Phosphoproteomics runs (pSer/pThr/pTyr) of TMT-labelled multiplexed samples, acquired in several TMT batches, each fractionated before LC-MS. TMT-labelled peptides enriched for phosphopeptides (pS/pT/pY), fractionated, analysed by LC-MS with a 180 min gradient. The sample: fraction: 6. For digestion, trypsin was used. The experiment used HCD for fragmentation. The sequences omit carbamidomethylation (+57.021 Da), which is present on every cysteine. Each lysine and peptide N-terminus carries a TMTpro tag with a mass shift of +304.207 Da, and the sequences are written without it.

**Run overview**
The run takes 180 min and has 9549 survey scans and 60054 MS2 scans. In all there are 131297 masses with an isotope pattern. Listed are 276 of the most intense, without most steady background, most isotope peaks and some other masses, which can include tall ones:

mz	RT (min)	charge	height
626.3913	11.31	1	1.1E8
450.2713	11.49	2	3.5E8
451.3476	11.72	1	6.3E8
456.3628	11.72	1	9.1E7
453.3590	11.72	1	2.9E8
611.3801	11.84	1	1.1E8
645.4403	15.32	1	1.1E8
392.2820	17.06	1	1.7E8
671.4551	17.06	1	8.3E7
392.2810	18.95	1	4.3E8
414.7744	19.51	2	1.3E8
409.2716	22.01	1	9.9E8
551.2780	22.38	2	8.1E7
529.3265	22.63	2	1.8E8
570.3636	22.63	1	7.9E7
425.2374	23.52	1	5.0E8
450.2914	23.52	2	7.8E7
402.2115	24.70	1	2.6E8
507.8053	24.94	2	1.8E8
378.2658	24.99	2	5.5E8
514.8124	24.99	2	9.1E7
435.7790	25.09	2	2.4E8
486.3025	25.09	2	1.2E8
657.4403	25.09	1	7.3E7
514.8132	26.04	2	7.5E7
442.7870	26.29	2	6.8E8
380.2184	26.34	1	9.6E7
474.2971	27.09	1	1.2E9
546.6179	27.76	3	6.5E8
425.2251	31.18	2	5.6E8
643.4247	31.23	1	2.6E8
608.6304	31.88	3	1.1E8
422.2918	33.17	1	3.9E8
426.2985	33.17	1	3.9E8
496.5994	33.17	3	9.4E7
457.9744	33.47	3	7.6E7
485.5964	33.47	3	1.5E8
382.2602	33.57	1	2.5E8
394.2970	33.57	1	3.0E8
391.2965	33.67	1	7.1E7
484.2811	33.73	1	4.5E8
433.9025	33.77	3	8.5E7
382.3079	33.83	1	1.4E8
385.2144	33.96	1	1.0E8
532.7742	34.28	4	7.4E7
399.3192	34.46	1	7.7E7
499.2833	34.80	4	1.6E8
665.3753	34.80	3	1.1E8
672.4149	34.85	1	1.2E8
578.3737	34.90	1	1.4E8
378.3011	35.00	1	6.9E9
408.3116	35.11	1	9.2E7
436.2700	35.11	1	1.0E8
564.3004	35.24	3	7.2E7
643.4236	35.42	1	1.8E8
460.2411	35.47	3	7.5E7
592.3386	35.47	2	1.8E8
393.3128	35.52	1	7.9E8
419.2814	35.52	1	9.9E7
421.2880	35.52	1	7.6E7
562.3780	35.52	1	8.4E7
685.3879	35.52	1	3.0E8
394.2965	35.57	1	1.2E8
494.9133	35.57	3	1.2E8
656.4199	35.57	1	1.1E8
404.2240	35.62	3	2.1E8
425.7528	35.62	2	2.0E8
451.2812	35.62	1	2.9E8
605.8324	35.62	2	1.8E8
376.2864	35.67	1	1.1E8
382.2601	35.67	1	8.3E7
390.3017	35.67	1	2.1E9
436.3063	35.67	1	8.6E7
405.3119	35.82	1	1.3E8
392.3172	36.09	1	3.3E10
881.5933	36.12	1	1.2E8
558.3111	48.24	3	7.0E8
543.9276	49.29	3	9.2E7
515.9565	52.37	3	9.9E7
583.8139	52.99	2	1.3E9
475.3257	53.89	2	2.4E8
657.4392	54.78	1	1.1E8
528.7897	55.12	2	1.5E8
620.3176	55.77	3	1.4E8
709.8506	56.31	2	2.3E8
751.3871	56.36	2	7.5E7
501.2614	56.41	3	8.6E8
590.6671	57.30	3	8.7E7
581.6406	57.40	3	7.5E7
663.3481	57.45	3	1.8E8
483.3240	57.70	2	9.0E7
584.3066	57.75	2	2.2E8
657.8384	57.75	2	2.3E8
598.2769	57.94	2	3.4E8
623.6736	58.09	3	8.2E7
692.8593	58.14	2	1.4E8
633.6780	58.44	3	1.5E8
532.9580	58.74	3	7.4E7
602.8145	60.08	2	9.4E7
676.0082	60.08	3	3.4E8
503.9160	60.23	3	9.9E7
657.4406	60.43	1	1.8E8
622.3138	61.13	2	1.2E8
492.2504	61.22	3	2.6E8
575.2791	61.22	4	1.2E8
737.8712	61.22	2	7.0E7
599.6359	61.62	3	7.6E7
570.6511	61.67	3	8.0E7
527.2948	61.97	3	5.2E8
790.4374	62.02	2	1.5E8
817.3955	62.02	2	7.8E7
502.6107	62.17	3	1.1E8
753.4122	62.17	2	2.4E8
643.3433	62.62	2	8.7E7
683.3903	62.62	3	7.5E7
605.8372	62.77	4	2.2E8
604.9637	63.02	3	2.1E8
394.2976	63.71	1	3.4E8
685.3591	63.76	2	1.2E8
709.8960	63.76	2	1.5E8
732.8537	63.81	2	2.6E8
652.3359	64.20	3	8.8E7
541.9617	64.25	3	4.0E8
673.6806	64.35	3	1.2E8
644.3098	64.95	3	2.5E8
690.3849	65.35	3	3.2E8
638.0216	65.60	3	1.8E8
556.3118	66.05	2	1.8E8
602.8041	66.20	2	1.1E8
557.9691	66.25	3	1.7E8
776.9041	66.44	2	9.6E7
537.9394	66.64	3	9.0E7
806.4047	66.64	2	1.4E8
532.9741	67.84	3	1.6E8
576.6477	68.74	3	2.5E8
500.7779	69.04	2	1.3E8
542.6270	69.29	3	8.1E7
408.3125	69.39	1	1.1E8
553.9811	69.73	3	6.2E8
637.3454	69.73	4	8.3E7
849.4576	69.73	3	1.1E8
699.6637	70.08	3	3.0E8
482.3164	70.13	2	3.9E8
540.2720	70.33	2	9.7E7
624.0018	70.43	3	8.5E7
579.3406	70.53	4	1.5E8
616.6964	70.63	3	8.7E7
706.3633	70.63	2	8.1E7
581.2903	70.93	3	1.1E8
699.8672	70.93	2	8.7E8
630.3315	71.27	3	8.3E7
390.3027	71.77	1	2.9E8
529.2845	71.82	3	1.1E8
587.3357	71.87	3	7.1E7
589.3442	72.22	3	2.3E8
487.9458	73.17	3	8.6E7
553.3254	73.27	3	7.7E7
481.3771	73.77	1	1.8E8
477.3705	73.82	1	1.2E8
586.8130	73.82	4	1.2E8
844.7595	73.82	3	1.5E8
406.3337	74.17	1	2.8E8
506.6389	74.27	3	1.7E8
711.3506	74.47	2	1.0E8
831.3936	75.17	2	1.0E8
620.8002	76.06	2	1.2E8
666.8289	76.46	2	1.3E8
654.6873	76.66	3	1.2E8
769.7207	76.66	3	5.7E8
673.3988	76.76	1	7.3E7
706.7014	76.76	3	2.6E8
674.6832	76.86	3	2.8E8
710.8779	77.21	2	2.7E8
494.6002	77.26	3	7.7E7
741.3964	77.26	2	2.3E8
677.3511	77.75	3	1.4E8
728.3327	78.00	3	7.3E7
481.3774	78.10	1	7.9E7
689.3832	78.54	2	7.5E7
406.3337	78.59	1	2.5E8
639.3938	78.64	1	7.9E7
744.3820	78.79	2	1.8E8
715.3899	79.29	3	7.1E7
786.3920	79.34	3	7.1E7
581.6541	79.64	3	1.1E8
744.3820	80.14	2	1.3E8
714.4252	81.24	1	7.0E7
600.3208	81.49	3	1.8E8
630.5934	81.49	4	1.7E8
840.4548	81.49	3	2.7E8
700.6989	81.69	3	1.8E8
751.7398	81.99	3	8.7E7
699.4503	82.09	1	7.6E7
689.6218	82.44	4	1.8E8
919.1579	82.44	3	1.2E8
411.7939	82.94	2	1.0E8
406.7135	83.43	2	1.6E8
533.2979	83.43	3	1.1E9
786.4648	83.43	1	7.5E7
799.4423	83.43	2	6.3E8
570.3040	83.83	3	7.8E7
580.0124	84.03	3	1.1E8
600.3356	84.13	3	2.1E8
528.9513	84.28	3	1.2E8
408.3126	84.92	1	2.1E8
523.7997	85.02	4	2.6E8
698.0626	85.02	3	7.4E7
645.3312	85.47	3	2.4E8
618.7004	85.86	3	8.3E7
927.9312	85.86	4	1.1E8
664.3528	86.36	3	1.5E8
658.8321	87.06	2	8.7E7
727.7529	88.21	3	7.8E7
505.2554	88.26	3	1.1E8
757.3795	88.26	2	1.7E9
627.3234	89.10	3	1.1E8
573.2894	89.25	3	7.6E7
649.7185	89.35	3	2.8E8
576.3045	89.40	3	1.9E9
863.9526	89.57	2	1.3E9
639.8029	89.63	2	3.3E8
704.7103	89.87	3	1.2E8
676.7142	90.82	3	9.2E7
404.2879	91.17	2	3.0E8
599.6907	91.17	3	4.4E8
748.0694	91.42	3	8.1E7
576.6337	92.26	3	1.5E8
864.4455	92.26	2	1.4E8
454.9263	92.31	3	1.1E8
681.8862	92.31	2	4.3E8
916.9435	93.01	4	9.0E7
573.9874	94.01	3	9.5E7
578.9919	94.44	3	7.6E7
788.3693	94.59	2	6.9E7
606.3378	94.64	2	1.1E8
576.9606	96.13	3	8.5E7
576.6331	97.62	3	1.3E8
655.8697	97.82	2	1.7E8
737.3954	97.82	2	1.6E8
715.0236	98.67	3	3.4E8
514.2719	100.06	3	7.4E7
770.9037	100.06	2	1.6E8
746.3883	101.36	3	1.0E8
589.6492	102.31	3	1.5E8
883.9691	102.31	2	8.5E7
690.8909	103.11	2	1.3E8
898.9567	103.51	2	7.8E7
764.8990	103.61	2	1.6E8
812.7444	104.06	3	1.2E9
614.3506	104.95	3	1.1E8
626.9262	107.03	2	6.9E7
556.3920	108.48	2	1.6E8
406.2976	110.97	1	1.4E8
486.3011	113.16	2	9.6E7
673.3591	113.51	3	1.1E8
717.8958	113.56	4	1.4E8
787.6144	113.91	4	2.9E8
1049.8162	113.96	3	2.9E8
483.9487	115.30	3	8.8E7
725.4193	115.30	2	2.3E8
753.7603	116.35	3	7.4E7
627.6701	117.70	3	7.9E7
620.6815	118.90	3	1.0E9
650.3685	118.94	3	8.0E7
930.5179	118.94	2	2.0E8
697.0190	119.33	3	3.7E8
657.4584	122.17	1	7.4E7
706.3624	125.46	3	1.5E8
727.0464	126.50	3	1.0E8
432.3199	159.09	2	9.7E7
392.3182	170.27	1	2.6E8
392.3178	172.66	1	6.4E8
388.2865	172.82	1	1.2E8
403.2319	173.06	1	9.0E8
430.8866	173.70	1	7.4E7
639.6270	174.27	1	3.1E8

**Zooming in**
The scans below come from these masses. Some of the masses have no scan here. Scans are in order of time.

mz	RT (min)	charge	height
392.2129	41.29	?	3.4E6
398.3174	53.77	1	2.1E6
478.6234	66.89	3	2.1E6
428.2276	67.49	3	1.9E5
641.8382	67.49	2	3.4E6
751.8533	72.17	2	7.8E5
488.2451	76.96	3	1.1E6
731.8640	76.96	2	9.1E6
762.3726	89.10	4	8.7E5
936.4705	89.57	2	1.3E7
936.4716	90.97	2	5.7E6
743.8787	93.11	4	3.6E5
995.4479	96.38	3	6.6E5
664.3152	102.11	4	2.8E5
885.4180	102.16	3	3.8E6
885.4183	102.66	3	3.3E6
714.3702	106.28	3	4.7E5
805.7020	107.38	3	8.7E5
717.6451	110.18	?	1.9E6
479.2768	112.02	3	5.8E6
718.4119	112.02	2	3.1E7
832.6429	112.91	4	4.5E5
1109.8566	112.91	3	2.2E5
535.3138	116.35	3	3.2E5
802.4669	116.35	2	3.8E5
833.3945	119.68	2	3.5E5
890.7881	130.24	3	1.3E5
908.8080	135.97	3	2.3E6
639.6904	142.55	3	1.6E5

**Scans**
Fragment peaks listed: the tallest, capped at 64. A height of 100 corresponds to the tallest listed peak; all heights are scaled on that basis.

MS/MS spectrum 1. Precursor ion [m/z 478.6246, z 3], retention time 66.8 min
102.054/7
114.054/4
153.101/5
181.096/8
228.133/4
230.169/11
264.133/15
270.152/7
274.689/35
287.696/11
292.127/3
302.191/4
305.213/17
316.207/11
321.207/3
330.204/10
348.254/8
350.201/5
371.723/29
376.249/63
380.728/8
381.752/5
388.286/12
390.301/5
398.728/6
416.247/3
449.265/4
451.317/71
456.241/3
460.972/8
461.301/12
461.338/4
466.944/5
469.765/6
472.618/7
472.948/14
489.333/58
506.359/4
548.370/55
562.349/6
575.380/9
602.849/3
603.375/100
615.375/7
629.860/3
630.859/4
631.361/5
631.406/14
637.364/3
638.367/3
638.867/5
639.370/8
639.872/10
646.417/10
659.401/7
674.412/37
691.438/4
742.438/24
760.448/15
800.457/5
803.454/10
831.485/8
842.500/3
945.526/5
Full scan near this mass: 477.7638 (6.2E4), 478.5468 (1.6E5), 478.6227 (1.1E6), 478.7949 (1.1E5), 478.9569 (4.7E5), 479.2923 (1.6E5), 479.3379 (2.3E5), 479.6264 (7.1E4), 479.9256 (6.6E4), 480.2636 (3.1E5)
Ranking:
  LANAPDPK (prob. 0.55)
  LAANPDPK (prob. 0.20)
Two adjacent residues could be the other way round.
Ion assignments for the leading candidate:
451.317  y(1)
548.370  y(2)
274.689  y(2)^2
760.448  y(4)
380.728  y(4)^2
831.485  y(5)
416.247  y(5)^2
945.526  y(6)
489.333  b(2)
603.375  b(3)
674.412  b(4)
742.438  y(4)-H2O
371.723  y(4)-H2O^2
390.301  a(1)
461.338  a(2)
575.380  a(3)
646.417  a(4)
472.618  precursor-H2O^3
472.948  precursor-NH3^3
305.213  tag ion

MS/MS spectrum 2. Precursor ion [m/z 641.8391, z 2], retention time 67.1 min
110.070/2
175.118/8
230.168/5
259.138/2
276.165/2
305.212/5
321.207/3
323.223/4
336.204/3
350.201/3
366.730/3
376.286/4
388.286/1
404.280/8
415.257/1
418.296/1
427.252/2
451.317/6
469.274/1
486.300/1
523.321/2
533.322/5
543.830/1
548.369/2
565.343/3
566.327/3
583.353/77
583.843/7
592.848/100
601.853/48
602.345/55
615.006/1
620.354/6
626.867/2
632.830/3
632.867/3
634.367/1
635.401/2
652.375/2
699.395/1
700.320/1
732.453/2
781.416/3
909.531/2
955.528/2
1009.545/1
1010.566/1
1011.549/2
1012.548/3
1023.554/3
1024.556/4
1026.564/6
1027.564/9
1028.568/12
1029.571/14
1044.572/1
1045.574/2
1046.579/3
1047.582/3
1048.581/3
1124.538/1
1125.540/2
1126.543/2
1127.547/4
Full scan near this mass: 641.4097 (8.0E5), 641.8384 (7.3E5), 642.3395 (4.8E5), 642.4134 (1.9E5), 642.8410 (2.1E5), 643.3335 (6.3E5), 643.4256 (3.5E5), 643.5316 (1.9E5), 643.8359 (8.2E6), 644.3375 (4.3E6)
Ranking:
  DIS[Phospho]PLTPR (prob. 0.65)
  DIS[Phospho]PLPTR (prob. 0.30)
Two adjacent residues could be the other way round.
Ion assignments for the leading candidate:
175.118  y(1)
486.300  y(4)
583.353  y(5)
533.322  b(2)
700.320  b(3)
469.274  y(4)-NH3
565.343  y(5)-H2O
566.327  y(5)-NH3
652.375  y(6)-H3PO4
602.345  b(3)-H3PO4
699.395  b(4)-H3PO4
592.848  precursor-H3PO4^2
632.830  precursor-H2O^2
305.212  tag ion

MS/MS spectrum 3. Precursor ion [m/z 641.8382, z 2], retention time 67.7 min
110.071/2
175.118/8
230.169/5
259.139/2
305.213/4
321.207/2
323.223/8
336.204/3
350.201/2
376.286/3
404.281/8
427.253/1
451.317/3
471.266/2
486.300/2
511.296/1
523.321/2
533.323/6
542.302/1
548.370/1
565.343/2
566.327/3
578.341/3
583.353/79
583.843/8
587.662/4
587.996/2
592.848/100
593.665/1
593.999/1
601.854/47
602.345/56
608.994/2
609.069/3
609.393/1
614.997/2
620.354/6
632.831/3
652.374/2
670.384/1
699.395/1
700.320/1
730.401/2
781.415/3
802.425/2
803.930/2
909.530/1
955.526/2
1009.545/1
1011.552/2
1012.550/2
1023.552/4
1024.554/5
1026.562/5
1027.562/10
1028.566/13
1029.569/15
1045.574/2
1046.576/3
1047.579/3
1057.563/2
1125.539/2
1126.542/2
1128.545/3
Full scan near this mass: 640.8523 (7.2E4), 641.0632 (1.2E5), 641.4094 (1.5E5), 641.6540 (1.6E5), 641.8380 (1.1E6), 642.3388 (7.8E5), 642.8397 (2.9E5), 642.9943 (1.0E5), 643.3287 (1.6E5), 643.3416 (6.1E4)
Ranking:
  DIS[Phospho]PLTPR (prob. 0.95)
Ion assignments:
175.118  y(1)
486.300  y(4)
583.353  y(5)
533.323  b(2)
700.320  b(3)
565.343  y(5)-H2O
566.327  y(5)-NH3
652.374  y(6)-H3PO4
602.345  b(3)-H3PO4
699.395  b(4)-H3PO4
592.848  precursor-H3PO4^2
632.831  precursor-H2O^2
305.213  tag ion

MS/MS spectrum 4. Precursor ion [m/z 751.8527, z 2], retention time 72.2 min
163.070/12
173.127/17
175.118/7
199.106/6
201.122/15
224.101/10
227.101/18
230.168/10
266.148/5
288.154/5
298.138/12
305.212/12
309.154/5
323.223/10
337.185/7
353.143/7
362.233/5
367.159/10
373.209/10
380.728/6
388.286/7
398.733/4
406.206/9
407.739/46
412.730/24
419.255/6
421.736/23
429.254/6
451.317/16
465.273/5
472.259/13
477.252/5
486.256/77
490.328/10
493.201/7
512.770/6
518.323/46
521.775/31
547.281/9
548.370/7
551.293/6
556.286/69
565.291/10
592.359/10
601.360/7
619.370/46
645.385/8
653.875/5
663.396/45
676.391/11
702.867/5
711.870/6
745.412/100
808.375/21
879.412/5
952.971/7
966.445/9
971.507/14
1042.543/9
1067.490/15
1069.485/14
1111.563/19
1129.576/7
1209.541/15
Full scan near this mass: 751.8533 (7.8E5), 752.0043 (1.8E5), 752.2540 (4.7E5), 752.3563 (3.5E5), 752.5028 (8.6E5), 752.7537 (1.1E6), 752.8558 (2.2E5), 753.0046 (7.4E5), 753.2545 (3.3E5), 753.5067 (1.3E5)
Ranking:
  GGVTGS[Phospho]PEASISG (prob. 0.99)
Ion assignments:
163.070  y(2)
362.233  b(1)
419.255  b(2)
518.323  b(3)
619.370  b(4)
676.391  b(5)
1069.485  b(8)
601.360  b(4)-H2O
745.412  b(6)-H3PO4
971.507  b(8)-H3PO4
1042.543  b(9)-H3PO4
1129.576  b(10)-H3PO4
1209.541  b(10)-H2O
490.328  a(3)
702.867  precursor-H3PO4^2
288.154  internal SIS
298.138  internal PEA
305.212  tag ion

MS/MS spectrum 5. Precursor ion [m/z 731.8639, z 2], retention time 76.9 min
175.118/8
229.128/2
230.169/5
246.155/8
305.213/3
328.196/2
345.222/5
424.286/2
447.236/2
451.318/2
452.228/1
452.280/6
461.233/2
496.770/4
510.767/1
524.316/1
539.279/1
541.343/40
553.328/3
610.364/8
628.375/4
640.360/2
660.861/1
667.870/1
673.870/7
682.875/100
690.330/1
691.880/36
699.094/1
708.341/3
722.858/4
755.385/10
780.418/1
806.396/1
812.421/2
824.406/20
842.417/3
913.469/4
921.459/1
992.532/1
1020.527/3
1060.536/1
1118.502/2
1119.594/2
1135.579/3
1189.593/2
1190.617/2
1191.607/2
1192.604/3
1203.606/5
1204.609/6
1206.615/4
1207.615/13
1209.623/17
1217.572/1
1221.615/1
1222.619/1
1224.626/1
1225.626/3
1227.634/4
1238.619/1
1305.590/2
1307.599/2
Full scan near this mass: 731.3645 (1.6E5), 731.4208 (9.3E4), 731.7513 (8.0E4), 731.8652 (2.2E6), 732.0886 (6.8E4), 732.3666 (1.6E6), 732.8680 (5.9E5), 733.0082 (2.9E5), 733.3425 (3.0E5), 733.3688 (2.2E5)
Ranking:
  FTSDS[Phospho]PVVAR (prob. 0.99)
Ion assignments:
175.118  y(1)
246.155  y(2)
345.222  y(3)
541.343  y(5)
708.341  y(6)
452.280  b(1)
553.328  b(2)
640.360  b(3)
755.385  b(4)
1118.502  b(7)
1217.572  b(8)
229.128  y(2)-NH3
328.196  y(3)-NH3
524.316  y(5)-NH3
610.364  y(6)-H3PO4
690.330  y(6)-H2O
812.421  y(8)-H3PO4
913.469  y(9)-H3PO4
824.406  b(5)-H3PO4
921.459  b(6)-H3PO4
1020.527  b(7)-H3PO4
1119.594  b(8)-H3PO4
424.286  a(1)
682.875  precursor-H3PO4^2
722.858  precursor-H2O^2
305.213  tag ion

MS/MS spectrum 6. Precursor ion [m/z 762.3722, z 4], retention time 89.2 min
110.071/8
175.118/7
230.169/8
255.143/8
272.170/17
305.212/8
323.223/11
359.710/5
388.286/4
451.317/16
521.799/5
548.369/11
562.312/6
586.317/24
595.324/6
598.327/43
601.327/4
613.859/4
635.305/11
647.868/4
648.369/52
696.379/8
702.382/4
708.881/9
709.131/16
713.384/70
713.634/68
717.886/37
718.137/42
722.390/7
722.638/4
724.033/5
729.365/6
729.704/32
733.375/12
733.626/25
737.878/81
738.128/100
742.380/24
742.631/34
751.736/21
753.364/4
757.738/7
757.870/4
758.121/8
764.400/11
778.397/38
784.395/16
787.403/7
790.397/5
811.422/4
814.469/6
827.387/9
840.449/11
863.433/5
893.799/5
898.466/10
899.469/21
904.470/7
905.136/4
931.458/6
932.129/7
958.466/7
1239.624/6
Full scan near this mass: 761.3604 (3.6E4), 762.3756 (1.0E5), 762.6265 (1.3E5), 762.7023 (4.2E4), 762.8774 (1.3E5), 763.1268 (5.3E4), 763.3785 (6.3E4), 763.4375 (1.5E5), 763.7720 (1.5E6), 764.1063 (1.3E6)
Ranking:
  AADRLPNLAS[Phospho]PSAEGPPRPS[Phospho]PGTAPR (prob. 0.90)
Ion assignments:
175.118  y(1)
272.170  y(2)
598.327  y(6)
635.305  y(12)^2
827.387  y(16)^2
562.312  b(3)
359.710  b(4)^2
521.799  b(7)^2
613.859  b(9)^2
255.143  y(2)-NH3
764.400  y(8)-H3PO4
586.317  y(12)-H3PO4^2
778.397  y(16)-H3PO4^2
814.469  b(5)-NH3
648.369  b(10)-H3PO4^2
840.449  b(14)-H3PO4^2
737.878  precursor-H3PO4^4
757.870  precursor-H2O^4
758.121  precursor-NH3^4
305.212  tag ion
738.128  precursor-H3PO4^4 isotope

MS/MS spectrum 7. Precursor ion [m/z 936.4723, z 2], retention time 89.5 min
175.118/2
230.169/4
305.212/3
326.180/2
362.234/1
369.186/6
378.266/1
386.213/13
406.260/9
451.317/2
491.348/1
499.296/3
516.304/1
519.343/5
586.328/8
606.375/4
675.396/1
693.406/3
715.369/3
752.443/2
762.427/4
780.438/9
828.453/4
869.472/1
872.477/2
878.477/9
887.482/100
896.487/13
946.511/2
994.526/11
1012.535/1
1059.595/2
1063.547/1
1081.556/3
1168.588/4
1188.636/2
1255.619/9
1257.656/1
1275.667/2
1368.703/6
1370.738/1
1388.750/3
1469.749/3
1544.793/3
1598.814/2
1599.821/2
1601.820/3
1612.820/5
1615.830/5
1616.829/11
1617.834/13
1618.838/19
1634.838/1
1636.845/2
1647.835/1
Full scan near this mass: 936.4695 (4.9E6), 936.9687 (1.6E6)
Ranking: unidentified

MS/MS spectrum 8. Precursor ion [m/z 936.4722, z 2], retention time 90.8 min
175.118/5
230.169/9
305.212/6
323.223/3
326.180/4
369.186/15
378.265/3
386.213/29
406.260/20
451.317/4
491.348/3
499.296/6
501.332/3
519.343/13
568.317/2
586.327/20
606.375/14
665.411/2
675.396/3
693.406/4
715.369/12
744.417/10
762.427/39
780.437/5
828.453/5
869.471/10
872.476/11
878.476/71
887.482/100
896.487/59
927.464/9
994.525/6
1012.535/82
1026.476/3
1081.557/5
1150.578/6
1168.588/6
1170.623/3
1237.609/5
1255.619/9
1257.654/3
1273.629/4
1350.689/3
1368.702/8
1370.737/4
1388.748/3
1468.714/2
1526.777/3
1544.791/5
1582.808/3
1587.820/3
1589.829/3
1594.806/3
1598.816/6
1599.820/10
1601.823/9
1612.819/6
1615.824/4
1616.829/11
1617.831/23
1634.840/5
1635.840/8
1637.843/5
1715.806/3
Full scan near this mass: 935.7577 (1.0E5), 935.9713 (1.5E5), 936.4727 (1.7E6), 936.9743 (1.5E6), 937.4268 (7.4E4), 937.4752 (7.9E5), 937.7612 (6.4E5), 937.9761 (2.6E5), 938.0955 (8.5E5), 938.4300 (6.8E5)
Ranking: unknown

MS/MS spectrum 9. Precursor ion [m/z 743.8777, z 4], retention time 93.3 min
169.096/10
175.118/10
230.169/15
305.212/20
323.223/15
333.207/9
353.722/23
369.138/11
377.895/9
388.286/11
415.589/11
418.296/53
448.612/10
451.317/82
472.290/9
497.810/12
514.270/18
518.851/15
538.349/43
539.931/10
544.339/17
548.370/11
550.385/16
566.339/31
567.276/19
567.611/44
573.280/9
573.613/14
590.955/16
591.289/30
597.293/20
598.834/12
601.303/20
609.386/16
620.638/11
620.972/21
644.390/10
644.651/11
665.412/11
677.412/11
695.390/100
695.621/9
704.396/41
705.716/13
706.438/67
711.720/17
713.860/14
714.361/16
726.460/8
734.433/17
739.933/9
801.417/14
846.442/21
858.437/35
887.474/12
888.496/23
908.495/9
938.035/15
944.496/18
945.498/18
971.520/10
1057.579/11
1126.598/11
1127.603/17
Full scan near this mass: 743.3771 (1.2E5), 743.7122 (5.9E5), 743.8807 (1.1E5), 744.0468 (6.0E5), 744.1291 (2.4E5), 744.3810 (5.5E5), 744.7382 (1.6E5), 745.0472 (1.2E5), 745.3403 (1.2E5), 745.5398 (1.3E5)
Ranking:
  GSQHS[Phospho]PTRPAAAATAAAALGSLSGPGGAR (prob. 0.40)
  GS[Phospho]QHSPTRPAAAATAAAALGSLSGPGGAR (prob. 0.05)
Positional isomers that this scan does not fully resolve.
Ion assignments for the leading candidate:
175.118  y(1)
514.270  y(6)
601.303  y(7)
801.417  y(9)
858.437  y(10)
971.520  y(11)
573.280  b(14)^3
620.638  b(16)^3
305.212  tag ion
573.613  b(14)^3 isotope
620.972  b(16)^3 isotope

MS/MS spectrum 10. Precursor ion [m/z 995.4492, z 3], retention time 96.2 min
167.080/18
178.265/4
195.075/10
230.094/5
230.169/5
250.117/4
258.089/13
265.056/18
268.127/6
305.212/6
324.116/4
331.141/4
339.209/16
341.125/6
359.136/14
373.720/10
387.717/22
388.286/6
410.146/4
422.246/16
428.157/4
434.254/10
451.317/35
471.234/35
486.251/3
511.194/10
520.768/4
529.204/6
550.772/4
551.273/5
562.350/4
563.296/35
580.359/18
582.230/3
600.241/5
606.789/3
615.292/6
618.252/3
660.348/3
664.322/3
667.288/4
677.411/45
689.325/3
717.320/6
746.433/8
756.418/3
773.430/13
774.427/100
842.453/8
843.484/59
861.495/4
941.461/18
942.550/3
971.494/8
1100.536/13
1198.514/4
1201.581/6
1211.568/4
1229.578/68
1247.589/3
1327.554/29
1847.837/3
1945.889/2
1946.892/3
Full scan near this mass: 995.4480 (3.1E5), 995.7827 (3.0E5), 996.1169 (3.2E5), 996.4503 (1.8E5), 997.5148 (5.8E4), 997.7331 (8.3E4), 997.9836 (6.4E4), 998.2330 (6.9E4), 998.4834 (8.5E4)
Ranking:
  EEPLS[Phospho]EEEPCTSTAVPS[Phospho]PEK (prob. 0.98)
Ion assignments:
451.317  y(1)
580.359  y(2)
677.411  y(3)
339.209  y(3)^2
941.461  y(5)
471.234  y(5)^2
520.768  y(6)^2
434.254  b(1)
563.296  b(2)
660.348  b(3)
773.430  b(4)
1198.514  b(7)
1327.554  b(8)
562.350  y(2)-H2O
746.433  y(4)-H3PO4
373.720  y(4)-H3PO4^2
843.484  y(5)-H3PO4
422.246  y(5)-H3PO4^2
942.550  y(6)-H3PO4
842.453  b(5)-H3PO4
971.494  b(6)-H3PO4
1100.536  b(7)-H3PO4
1229.578  b(8)-H3PO4
1945.889  b(15)-H3PO4
230.094  internal PC-CO
258.089  internal PC
265.056  internal PS[Phospho]
341.125  internal PCT-H2O
359.136  internal PCT
618.252  internal PCTSTA
305.212  tag ion
1946.892  b(15)-H3PO4 isotope

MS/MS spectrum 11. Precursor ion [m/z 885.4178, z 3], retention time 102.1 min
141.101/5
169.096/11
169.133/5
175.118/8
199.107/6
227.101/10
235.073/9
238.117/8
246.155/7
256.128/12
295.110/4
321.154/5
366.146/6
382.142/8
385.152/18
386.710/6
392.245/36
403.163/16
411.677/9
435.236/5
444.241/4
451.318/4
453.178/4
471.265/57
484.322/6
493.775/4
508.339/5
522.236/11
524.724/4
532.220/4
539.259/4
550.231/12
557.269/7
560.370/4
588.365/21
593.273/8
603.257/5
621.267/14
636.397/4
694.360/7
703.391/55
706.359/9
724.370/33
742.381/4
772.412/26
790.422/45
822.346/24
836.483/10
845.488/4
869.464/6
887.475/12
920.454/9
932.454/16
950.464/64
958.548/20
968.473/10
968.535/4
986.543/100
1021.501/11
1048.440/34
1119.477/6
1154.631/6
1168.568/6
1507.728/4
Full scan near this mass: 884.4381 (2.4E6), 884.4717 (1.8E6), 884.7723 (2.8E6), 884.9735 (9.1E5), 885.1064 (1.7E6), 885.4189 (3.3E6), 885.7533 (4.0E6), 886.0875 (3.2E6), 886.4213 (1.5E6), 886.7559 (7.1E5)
Ranking:
  SPVDSPVPASM[Oxidation]FAPEPSS[Phospho]PGAAR (prob. 0.90)
  SPVDSPVPASM[Oxidation]FAPEPS[Phospho]SPGAAR (prob. 0.10)
Positional isomers that this scan does not fully resolve.
Ion assignments for the leading candidate:
175.118  y(1)
246.155  y(2)
471.265  y(5)
822.346  y(8)
411.677  y(8)^2
1048.440  y(10)
524.724  y(10)^2
1119.477  y(11)
392.245  b(1)
588.365  b(3)
703.391  b(4)
790.422  b(5)
887.475  b(6)
986.543  b(7)
1154.631  b(9)
724.370  y(8)-H3PO4
403.163  y(8)-NH3^2
950.464  y(10)-H3PO4
1021.501  y(11)-H3PO4
1168.568  y(12)-H3PO4
772.412  b(5)-H2O
869.464  b(6)-H2O
968.535  b(7)-H2O
560.370  a(3)
958.548  a(7)
141.101  internal PA-CO
169.096  internal PA
199.107  internal PE-CO
227.101  internal PE
235.073  internal SM[Oxidation]
238.117  internal PAS-H2O
256.128  internal PAS
295.110  internal M[Oxidation]F
366.146  internal M[Oxidation]FA
382.142  internal SM[Oxidation]F
453.178  internal ASM[Oxidation]F
550.231  internal PASM[Oxidation]F
621.267  internal PASM[Oxidation]FA

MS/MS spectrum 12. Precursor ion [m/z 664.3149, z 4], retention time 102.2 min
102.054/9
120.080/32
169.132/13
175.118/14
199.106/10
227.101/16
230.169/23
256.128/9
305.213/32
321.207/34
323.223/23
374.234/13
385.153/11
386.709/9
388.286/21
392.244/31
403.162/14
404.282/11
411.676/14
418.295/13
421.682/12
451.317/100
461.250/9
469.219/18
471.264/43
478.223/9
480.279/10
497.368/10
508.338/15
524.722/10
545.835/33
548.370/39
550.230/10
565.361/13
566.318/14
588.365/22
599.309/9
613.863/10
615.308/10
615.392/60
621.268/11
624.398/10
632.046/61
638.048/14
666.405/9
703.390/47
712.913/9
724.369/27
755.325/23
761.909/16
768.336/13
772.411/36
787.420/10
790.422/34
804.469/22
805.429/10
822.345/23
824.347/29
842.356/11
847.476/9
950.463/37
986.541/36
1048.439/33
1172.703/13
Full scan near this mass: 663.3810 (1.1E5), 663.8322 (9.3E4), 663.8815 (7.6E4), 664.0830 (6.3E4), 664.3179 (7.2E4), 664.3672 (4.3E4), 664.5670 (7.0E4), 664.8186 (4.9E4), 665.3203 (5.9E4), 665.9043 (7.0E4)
The same neutral mass as scan 11, in a different charge state and at about the same time. Shared peaks include that scan's b(5), b(7), y(1), y(5), y(8), y(8)^2, y(10) and y(10)^2.
Ranking:
  SPVDSPVPASM[Oxidation]FAPEPSS[Phospho]PGAAR (prob. 0.75)
  SPVDSPVPASM[Oxidation]FAPEPS[Phospho]SPGAAR (prob. 0.15)
Positional isomers that this scan does not fully resolve.
Ion assignments for the leading candidate:
175.118  y(1)
471.264  y(5)
822.345  y(8)
411.676  y(8)^2
1048.439  y(10)
524.722  y(10)^2
392.244  b(1)
588.365  b(3)
703.390  b(4)
790.422  b(5)
986.541  b(7)
724.369  y(8)-H3PO4
403.162  y(8)-NH3^2
950.463  y(10)-H3PO4
772.411  b(5)-H2O
256.128  internal PAS
550.230  internal PASM[Oxidation]F
621.268  internal PASM[Oxidation]FA
102.054  imm E
120.080  imm F
305.213  tag ion

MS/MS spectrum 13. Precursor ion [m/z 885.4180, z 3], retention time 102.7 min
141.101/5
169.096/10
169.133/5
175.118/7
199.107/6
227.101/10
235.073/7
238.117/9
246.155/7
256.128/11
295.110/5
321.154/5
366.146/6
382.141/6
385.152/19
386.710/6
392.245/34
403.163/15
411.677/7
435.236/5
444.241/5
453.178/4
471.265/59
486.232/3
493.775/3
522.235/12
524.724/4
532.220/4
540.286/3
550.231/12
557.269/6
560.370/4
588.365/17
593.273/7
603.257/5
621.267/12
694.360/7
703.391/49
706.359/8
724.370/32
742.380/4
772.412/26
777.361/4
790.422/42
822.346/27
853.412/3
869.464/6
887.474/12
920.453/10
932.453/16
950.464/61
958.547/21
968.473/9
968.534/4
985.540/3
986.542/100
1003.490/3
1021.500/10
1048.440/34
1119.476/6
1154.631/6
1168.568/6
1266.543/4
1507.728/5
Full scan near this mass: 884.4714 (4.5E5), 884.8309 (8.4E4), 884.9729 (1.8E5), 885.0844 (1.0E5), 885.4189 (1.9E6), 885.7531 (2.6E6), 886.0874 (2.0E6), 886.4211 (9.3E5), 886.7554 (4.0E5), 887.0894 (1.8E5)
Same precursor as scan 11. The peaks in common include scan 11's y(1), y(2), y(5), y(8), y(8)^2, y(10), y(10)^2 and y(11).
Ranking:
  SPVDSPVPASM[Oxidation]FAPEPSS[Phospho]PGAAR (prob. 0.95)
Ion assignments:
175.118  y(1)
246.155  y(2)
471.265  y(5)
822.346  y(8)
411.677  y(8)^2
1048.440  y(10)
524.724  y(10)^2
1119.476  y(11)
1266.543  y(12)
392.245  b(1)
588.365  b(3)
703.391  b(4)
790.422  b(5)
887.474  b(6)
986.542  b(7)
1154.631  b(9)
540.286  y(6)-H3PO4
724.370  y(8)-H3PO4
403.163  y(8)-NH3^2
853.412  y(9)-H3PO4
950.464  y(10)-H3PO4
1021.500  y(11)-H3PO4
1168.568  y(12)-H3PO4
772.412  b(5)-H2O
869.464  b(6)-H2O
968.534  b(7)-H2O
560.370  a(3)
958.547  a(7)
141.101  internal PA-CO
169.096  internal PA
199.107  internal PE-CO
227.101  internal PE
235.073  internal SM[Oxidation]
238.117  internal PAS-H2O
256.128  internal PAS
295.110  internal M[Oxidation]F
366.146  internal M[Oxidation]FA
382.141  internal SM[Oxidation]F
453.178  internal ASM[Oxidation]F
550.231  internal PASM[Oxidation]F
621.267  internal PASM[Oxidation]FA

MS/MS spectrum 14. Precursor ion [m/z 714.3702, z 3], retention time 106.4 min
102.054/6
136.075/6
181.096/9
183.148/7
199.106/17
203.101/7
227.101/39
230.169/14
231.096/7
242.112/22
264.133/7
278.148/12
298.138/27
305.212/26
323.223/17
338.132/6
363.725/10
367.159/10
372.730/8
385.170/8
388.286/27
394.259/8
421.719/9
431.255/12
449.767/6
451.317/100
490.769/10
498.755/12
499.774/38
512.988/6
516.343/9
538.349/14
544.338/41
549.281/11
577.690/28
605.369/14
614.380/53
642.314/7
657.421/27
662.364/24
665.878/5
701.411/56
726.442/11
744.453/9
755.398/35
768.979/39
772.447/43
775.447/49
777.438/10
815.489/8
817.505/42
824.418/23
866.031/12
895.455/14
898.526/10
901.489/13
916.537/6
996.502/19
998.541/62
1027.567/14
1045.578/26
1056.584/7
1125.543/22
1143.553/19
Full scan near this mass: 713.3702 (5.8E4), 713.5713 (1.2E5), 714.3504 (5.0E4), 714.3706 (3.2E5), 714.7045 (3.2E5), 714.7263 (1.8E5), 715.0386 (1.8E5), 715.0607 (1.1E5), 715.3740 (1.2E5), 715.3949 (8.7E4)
Ranking:
  GS[Phospho]ILSATEPEASYK (prob. 0.98)
Ion assignments:
451.317  y(1)
614.380  y(2)
701.411  y(3)
772.447  y(4)
901.489  y(5)
998.541  y(6)
499.774  y(6)^2
642.314  b(3)
755.398  b(4)
1143.553  b(8)
490.769  y(6)-H2O^2
431.255  b(2)-H3PO4
544.338  b(3)-H3PO4
657.421  b(4)-H3PO4
744.453  b(5)-H3PO4
824.418  b(5)-H2O
815.489  b(6)-H3PO4
895.455  b(6)-H2O
916.537  b(7)-H3PO4
996.502  b(7)-H2O
1045.578  b(8)-H3PO4
1125.543  b(8)-H2O
199.106  internal EP-CO
203.101  internal TE-CO
227.101  internal EP
231.096  internal TE
298.138  internal PEA
385.170  internal PEAS
102.054  imm E
136.075  imm Y
305.212  tag ion

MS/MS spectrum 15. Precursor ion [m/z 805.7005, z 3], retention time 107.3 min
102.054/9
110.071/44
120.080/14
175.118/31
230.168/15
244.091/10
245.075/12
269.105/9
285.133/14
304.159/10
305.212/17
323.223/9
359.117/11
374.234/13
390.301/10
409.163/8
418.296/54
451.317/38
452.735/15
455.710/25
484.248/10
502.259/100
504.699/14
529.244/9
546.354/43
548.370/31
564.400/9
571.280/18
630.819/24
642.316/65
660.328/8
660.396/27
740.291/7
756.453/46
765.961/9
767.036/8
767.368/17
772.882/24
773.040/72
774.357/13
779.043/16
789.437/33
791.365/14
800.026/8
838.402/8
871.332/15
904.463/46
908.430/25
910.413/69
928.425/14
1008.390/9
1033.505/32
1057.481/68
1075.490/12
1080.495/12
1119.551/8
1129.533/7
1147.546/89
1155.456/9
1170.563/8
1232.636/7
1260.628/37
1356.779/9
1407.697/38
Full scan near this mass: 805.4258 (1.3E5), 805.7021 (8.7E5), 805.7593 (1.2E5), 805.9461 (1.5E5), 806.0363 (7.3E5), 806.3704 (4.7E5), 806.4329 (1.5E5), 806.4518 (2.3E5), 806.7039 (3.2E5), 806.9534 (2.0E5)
Ranking:
  LQNEDENIFHMAS[Phospho]PTER (prob. 0.99)
Ion assignments:
175.118  y(1)
304.159  y(2)
502.259  y(4)
740.291  y(6)
871.332  y(7)
1008.390  y(8)
504.699  y(8)^2
1155.456  y(9)
418.296  b(1)
546.354  b(2)
660.396  b(3)
789.437  b(4)
904.463  b(5)
1033.505  b(6)
1147.546  b(7)
1260.628  b(8)
1407.697  b(9)
772.882  b(10)^2
838.402  b(11)^2
484.248  y(4)-H2O
571.280  y(5)-H3PO4
642.316  y(6)-H3PO4
910.413  y(8)-H3PO4
455.710  y(8)-H3PO4^2
1057.481  y(9)-H3PO4
529.244  y(9)-H3PO4^2
1170.563  y(10)-H3PO4
1129.533  b(7)-H2O
908.430  b(13)-H3PO4^2
390.301  a(1)
1119.551  a(7)
1232.636  a(8)
773.040  precursor-H3PO4^3
800.026  precursor-NH3^3
244.091  internal NE
245.075  internal ED
269.105  internal HM
285.133  internal FH
359.117  internal NED
102.054  imm E
110.071  imm H
120.080  imm F
305.212  tag ion

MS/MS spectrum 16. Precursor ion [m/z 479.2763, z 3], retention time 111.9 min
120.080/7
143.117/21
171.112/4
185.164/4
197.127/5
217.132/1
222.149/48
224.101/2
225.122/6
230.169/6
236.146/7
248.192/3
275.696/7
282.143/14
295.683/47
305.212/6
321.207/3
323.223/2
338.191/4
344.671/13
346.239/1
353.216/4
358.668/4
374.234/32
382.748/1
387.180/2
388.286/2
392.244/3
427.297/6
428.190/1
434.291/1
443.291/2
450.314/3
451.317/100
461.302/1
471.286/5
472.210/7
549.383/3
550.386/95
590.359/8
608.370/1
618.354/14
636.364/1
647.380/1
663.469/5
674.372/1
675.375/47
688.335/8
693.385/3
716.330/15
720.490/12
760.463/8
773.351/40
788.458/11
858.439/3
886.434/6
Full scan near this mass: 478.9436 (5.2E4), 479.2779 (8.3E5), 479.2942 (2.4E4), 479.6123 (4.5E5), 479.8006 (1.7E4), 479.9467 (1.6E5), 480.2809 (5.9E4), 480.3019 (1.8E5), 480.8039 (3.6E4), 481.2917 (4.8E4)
Ranking:
  S[Phospho]PFGIVK (prob. 0.98)
Ion assignments:
451.317  y(1)
550.386  y(2)
275.696  y(2)^2
663.469  y(3)
720.490  y(4)
472.210  b(1)
716.330  b(3)
773.351  b(4)
886.434  b(5)
434.291  y(1)-NH3
471.286  b(2)-H3PO4
618.354  b(3)-H3PO4
675.375  b(4)-H3PO4
788.458  b(5)-H3PO4
688.335  a(3)
858.439  a(5)
143.117  internal GI-CO
171.112  internal GI
120.080  imm F
305.212  tag ion

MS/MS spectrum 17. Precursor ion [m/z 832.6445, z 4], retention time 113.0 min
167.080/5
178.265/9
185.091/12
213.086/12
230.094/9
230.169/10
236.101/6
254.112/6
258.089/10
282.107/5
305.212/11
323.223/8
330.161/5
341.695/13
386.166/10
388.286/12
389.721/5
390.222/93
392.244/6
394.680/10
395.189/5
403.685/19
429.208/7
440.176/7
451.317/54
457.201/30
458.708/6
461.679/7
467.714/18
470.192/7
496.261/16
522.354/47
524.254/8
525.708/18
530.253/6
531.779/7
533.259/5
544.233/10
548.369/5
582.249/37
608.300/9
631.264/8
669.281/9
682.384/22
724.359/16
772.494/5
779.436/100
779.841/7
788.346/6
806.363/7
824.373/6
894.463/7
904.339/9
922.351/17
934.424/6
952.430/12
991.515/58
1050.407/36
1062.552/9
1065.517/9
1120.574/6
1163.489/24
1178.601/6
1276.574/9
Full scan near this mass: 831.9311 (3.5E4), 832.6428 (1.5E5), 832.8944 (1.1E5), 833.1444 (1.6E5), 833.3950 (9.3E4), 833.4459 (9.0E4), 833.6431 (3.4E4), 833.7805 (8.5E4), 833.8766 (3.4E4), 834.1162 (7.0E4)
Ranking:
  SS[Phospho]M[Oxidation]SEQILDTTLSSPSSNAPDPCAK (prob. 0.85)
  SSM[Oxidation]S[Phospho]EQILDTTLSSPSSNAPDPCAK (prob. 0.10)
Positional isomers that this scan does not fully resolve.
Ion assignments for the leading candidate:
451.317  y(1)
522.354  y(2)
682.384  y(3)
341.695  y(3)^2
779.436  y(4)
390.222  y(4)^2
894.463  y(5)
991.515  y(6)
496.261  y(6)^2
1062.552  y(7)
531.779  y(7)^2
724.359  y(11)^2
392.244  b(1)
922.351  b(5)
1050.407  b(6)
1163.489  b(7)
1276.574  b(8)
608.300  b(3)-H3PO4
824.373  b(5)-H3PO4
904.339  b(5)-H2O
952.430  b(6)-H3PO4
1065.517  b(7)-H3PO4
1178.601  b(8)-H3PO4
167.080  internal SP-H2O
185.091  internal SP
213.086  internal PD
230.094  internal PC-CO
258.089  internal PC
386.166  internal PSSN
457.201  internal PSSNA
305.212  tag ion

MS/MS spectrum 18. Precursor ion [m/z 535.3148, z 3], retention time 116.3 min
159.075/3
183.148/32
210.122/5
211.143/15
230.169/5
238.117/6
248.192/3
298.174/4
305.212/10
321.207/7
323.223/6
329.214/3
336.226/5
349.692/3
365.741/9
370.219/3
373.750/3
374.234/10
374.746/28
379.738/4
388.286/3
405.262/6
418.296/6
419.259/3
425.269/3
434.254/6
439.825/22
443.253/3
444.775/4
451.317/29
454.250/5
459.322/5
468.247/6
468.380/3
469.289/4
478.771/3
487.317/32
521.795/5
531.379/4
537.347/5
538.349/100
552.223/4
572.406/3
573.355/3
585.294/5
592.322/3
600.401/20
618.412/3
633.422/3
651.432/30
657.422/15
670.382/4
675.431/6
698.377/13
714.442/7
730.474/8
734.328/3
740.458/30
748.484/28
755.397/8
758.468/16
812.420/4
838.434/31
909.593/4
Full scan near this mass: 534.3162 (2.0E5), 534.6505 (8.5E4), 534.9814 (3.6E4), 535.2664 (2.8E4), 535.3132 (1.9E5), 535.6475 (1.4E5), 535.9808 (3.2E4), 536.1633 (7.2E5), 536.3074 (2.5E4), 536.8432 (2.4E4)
Ranking:
  S[Phospho]ILGTPLSK (prob. 0.99)
Ion assignments:
451.317  y(1)
538.349  y(2)
651.432  y(3)
748.484  y(4)
374.746  y(4)^2
425.269  y(5)^2
585.294  b(2)
698.377  b(3)
755.397  b(4)
633.422  y(3)-H2O
730.474  y(4)-H2O
365.741  y(4)-H2O^2
444.775  y(6)-H2O^2
487.317  b(2)-H3PO4
600.401  b(3)-H3PO4
657.422  b(4)-H3PO4
758.468  b(5)-H3PO4
838.434  b(5)-H2O
670.382  a(3)
159.075  internal GT
183.148  internal PL-CO
211.143  internal PL
298.174  internal PLS
305.212  tag ion

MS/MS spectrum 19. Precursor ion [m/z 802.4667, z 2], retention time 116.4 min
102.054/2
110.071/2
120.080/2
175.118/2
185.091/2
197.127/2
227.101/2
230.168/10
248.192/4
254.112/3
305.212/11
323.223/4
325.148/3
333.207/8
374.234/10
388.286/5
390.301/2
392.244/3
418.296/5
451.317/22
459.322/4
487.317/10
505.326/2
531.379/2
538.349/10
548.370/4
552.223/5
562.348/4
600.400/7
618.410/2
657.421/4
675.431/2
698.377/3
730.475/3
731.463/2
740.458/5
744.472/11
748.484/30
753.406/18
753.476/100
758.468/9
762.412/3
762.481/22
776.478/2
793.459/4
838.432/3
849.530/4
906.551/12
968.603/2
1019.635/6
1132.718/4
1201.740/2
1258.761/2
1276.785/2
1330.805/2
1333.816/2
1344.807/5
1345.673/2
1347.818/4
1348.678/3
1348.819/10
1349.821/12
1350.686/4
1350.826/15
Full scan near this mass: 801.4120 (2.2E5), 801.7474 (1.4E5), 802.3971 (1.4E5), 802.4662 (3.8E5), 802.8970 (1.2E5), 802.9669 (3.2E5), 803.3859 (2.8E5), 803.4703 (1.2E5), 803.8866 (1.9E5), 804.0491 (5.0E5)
The same neutral mass as scan 18, at another charge and at about the same time. Shared peaks include that scan's b(3), y(1), y(2) and y(4).
Ranking:
  S[Phospho]ILGTPLSK (prob. 0.98)
Ion assignments:
451.317  y(1)
538.349  y(2)
748.484  y(4)
849.530  y(5)
906.551  y(6)
1019.635  y(7)
1132.718  y(8)
698.377  b(3)
730.475  y(4)-H2O
731.463  y(4)-NH3
487.317  b(2)-H3PO4
600.400  b(3)-H3PO4
657.421  b(4)-H3PO4
758.468  b(5)-H3PO4
838.432  b(5)-H2O
968.603  b(7)-H3PO4
753.476  precursor-H3PO4^2
793.459  precursor-H2O^2
305.212  tag ion

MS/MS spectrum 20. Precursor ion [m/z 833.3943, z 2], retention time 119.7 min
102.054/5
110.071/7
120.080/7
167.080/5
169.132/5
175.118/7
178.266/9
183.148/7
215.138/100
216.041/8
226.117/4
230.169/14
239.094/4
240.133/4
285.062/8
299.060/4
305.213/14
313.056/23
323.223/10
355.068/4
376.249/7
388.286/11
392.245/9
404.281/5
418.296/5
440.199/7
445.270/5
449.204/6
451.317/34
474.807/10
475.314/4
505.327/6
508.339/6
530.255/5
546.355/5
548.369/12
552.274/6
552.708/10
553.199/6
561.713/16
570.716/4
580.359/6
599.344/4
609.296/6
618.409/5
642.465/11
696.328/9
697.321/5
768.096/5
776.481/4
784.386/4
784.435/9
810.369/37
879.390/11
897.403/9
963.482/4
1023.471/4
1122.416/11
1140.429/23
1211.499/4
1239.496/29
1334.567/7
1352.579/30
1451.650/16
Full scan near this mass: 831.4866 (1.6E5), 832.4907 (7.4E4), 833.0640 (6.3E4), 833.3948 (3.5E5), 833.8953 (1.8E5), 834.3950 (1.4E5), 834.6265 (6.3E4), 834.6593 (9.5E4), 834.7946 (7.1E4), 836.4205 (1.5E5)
Ranking:
  SCGSNSY[Phospho]VLVPV (prob. 0.99)
Ion assignments:
215.138  y(2)
392.245  b(1)
552.274  b(2)
609.296  b(3)
696.328  b(4)
810.369  b(5)
897.403  b(6)
1140.429  b(7)
1239.496  b(8)
1352.579  b(9)
1451.650  b(10)
879.390  b(6)-H2O
1122.416  b(7)-H2O
1334.567  b(9)-H2O
1211.499  a(8)
216.041  imm Y(ph)
305.213  tag ion

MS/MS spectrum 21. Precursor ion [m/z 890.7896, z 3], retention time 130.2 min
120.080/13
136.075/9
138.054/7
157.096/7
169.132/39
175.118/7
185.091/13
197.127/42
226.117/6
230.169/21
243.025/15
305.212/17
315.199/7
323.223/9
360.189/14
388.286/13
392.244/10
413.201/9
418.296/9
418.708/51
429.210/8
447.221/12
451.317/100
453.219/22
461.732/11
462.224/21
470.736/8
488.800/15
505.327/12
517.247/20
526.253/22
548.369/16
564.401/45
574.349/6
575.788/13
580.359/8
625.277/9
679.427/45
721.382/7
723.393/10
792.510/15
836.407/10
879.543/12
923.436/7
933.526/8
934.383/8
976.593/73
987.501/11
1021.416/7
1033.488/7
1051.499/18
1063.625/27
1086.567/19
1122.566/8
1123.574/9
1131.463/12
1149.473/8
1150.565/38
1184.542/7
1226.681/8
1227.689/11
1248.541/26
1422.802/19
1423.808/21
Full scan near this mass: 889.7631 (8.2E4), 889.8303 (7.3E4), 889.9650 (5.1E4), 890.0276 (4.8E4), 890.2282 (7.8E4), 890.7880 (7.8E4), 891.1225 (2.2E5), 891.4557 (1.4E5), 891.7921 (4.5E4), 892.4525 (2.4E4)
Ranking:
  SLS[Phospho]M[Oxidation]DSQVPVYSPSIDLK (prob. 0.98)
Ion assignments:
451.317  y(1)
564.401  y(2)
679.427  y(3)
792.510  y(4)
879.543  y(5)
976.593  y(6)
488.800  y(6)^2
1063.625  y(7)
1226.681  y(8)
1422.802  y(10)
392.244  b(1)
505.327  b(2)
934.383  b(5)
1021.416  b(6)
1149.473  b(7)
1248.541  b(8)
574.349  b(3)-H3PO4
721.382  b(4)-H3PO4
836.407  b(5)-H3PO4
923.436  b(6)-H3PO4
1051.499  b(7)-H3PO4
1131.463  b(7)-H2O
1150.565  b(8)-H3PO4
1184.542  b(8)-CH4SO
157.096  internal SP-CO
169.132  internal VP-CO
185.091  internal SP
197.127  internal VP
360.189  internal PVY
413.201  internal PSID
447.221  internal PVYS
136.075  imm Y
305.212  tag ion
1227.689  y(8) isotope
1423.808  y(10) isotope

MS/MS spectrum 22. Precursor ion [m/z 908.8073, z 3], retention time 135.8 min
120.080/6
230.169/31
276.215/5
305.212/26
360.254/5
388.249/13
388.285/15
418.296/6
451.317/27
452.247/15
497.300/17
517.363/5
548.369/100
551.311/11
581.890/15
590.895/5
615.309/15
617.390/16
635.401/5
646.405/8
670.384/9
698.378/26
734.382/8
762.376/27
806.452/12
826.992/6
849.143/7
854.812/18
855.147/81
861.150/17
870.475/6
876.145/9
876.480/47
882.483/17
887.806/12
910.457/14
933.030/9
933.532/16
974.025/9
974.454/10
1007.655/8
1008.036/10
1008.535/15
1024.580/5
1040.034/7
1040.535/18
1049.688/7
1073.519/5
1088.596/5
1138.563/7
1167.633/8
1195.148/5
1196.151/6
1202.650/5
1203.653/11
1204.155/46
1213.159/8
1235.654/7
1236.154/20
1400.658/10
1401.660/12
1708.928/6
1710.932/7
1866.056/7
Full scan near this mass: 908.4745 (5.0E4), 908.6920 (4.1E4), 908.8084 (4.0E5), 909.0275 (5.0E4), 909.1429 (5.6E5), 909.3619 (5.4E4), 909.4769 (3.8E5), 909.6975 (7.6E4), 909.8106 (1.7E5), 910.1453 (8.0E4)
Ranking: unidentified

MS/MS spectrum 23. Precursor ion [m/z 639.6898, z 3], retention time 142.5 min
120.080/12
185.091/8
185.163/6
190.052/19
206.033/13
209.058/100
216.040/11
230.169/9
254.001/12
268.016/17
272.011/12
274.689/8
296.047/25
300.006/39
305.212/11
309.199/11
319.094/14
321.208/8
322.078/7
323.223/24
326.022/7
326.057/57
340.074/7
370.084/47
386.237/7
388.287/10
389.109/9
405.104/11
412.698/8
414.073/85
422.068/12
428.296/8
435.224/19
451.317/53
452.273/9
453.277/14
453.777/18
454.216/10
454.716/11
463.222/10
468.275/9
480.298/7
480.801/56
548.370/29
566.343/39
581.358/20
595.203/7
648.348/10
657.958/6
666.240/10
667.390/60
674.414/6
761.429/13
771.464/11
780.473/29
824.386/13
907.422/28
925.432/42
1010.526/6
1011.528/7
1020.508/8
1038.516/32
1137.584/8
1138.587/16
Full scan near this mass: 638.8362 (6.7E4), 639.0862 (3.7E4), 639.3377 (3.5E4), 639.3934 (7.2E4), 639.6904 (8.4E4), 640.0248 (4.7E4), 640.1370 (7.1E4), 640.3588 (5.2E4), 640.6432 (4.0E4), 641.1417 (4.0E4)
Ranking:
  YLY[Phospho]TLVITDK (prob. 0.99)
Ion assignments:
451.317  y(1)
566.343  y(2)
667.390  y(3)
780.473  y(4)
468.275  b(1)
581.358  b(2)
824.386  b(3)
925.432  b(4)
1038.516  b(5)
1137.584  b(6)
907.422  b(4)-H2O
1020.508  b(5)-H2O
1010.526  a(5)
216.040  imm Y(ph)
305.212  tag ion
1011.528  a(5) isotope

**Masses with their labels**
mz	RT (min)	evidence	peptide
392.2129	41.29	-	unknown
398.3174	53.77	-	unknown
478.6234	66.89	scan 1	LANAPDPK (uncertain)
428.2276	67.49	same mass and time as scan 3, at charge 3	DIS[Phospho]PLTPR
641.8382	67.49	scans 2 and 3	DIS[Phospho]PLTPR
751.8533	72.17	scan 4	GGVTGS[Phospho]PEASISG
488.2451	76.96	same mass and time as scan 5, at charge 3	FTSDS[Phospho]PVVAR
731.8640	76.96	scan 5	FTSDS[Phospho]PVVAR
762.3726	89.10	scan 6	AADRLPNLAS[Phospho]PSAEGPPRPS[Phospho]PGTAPR
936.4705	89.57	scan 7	unknown
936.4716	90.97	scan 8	unknown
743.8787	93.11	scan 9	GSQHS[Phospho]PTRPAAAATAAAALGSLSGPGGAR (only a guess)
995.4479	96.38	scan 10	EEPLS[Phospho]EEEPCTSTAVPS[Phospho]PEK
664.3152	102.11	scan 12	SPVDSPVPASM[Oxidation]FAPEPSS[Phospho]PGAAR (site uncertain)
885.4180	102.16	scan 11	SPVDSPVPASM[Oxidation]FAPEPSS[Phospho]PGAAR (site uncertain)
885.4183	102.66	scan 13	SPVDSPVPASM[Oxidation]FAPEPSS[Phospho]PGAAR
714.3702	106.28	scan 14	GS[Phospho]ILSATEPEASYK
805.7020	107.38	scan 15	LQNEDENIFHMAS[Phospho]PTER
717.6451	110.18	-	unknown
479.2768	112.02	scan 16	S[Phospho]PFGIVK
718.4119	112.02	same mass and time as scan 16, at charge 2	S[Phospho]PFGIVK
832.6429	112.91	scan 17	SS[Phospho]M[Oxidation]SEQILDTTLSSPSSNAPDPCAK (site uncertain)
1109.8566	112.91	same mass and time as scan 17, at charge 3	SS[Phospho]M[Oxidation]SEQILDTTLSSPSSNAPDPCAK (site uncertain)
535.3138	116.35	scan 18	S[Phospho]ILGTPLSK
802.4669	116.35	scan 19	S[Phospho]ILGTPLSK
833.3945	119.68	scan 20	SCGSNSY[Phospho]VLVPV
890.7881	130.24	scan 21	SLS[Phospho]M[Oxidation]DSQVPVYSPSIDLK
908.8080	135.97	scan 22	unknown
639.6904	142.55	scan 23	YLY[Phospho]TLVITDK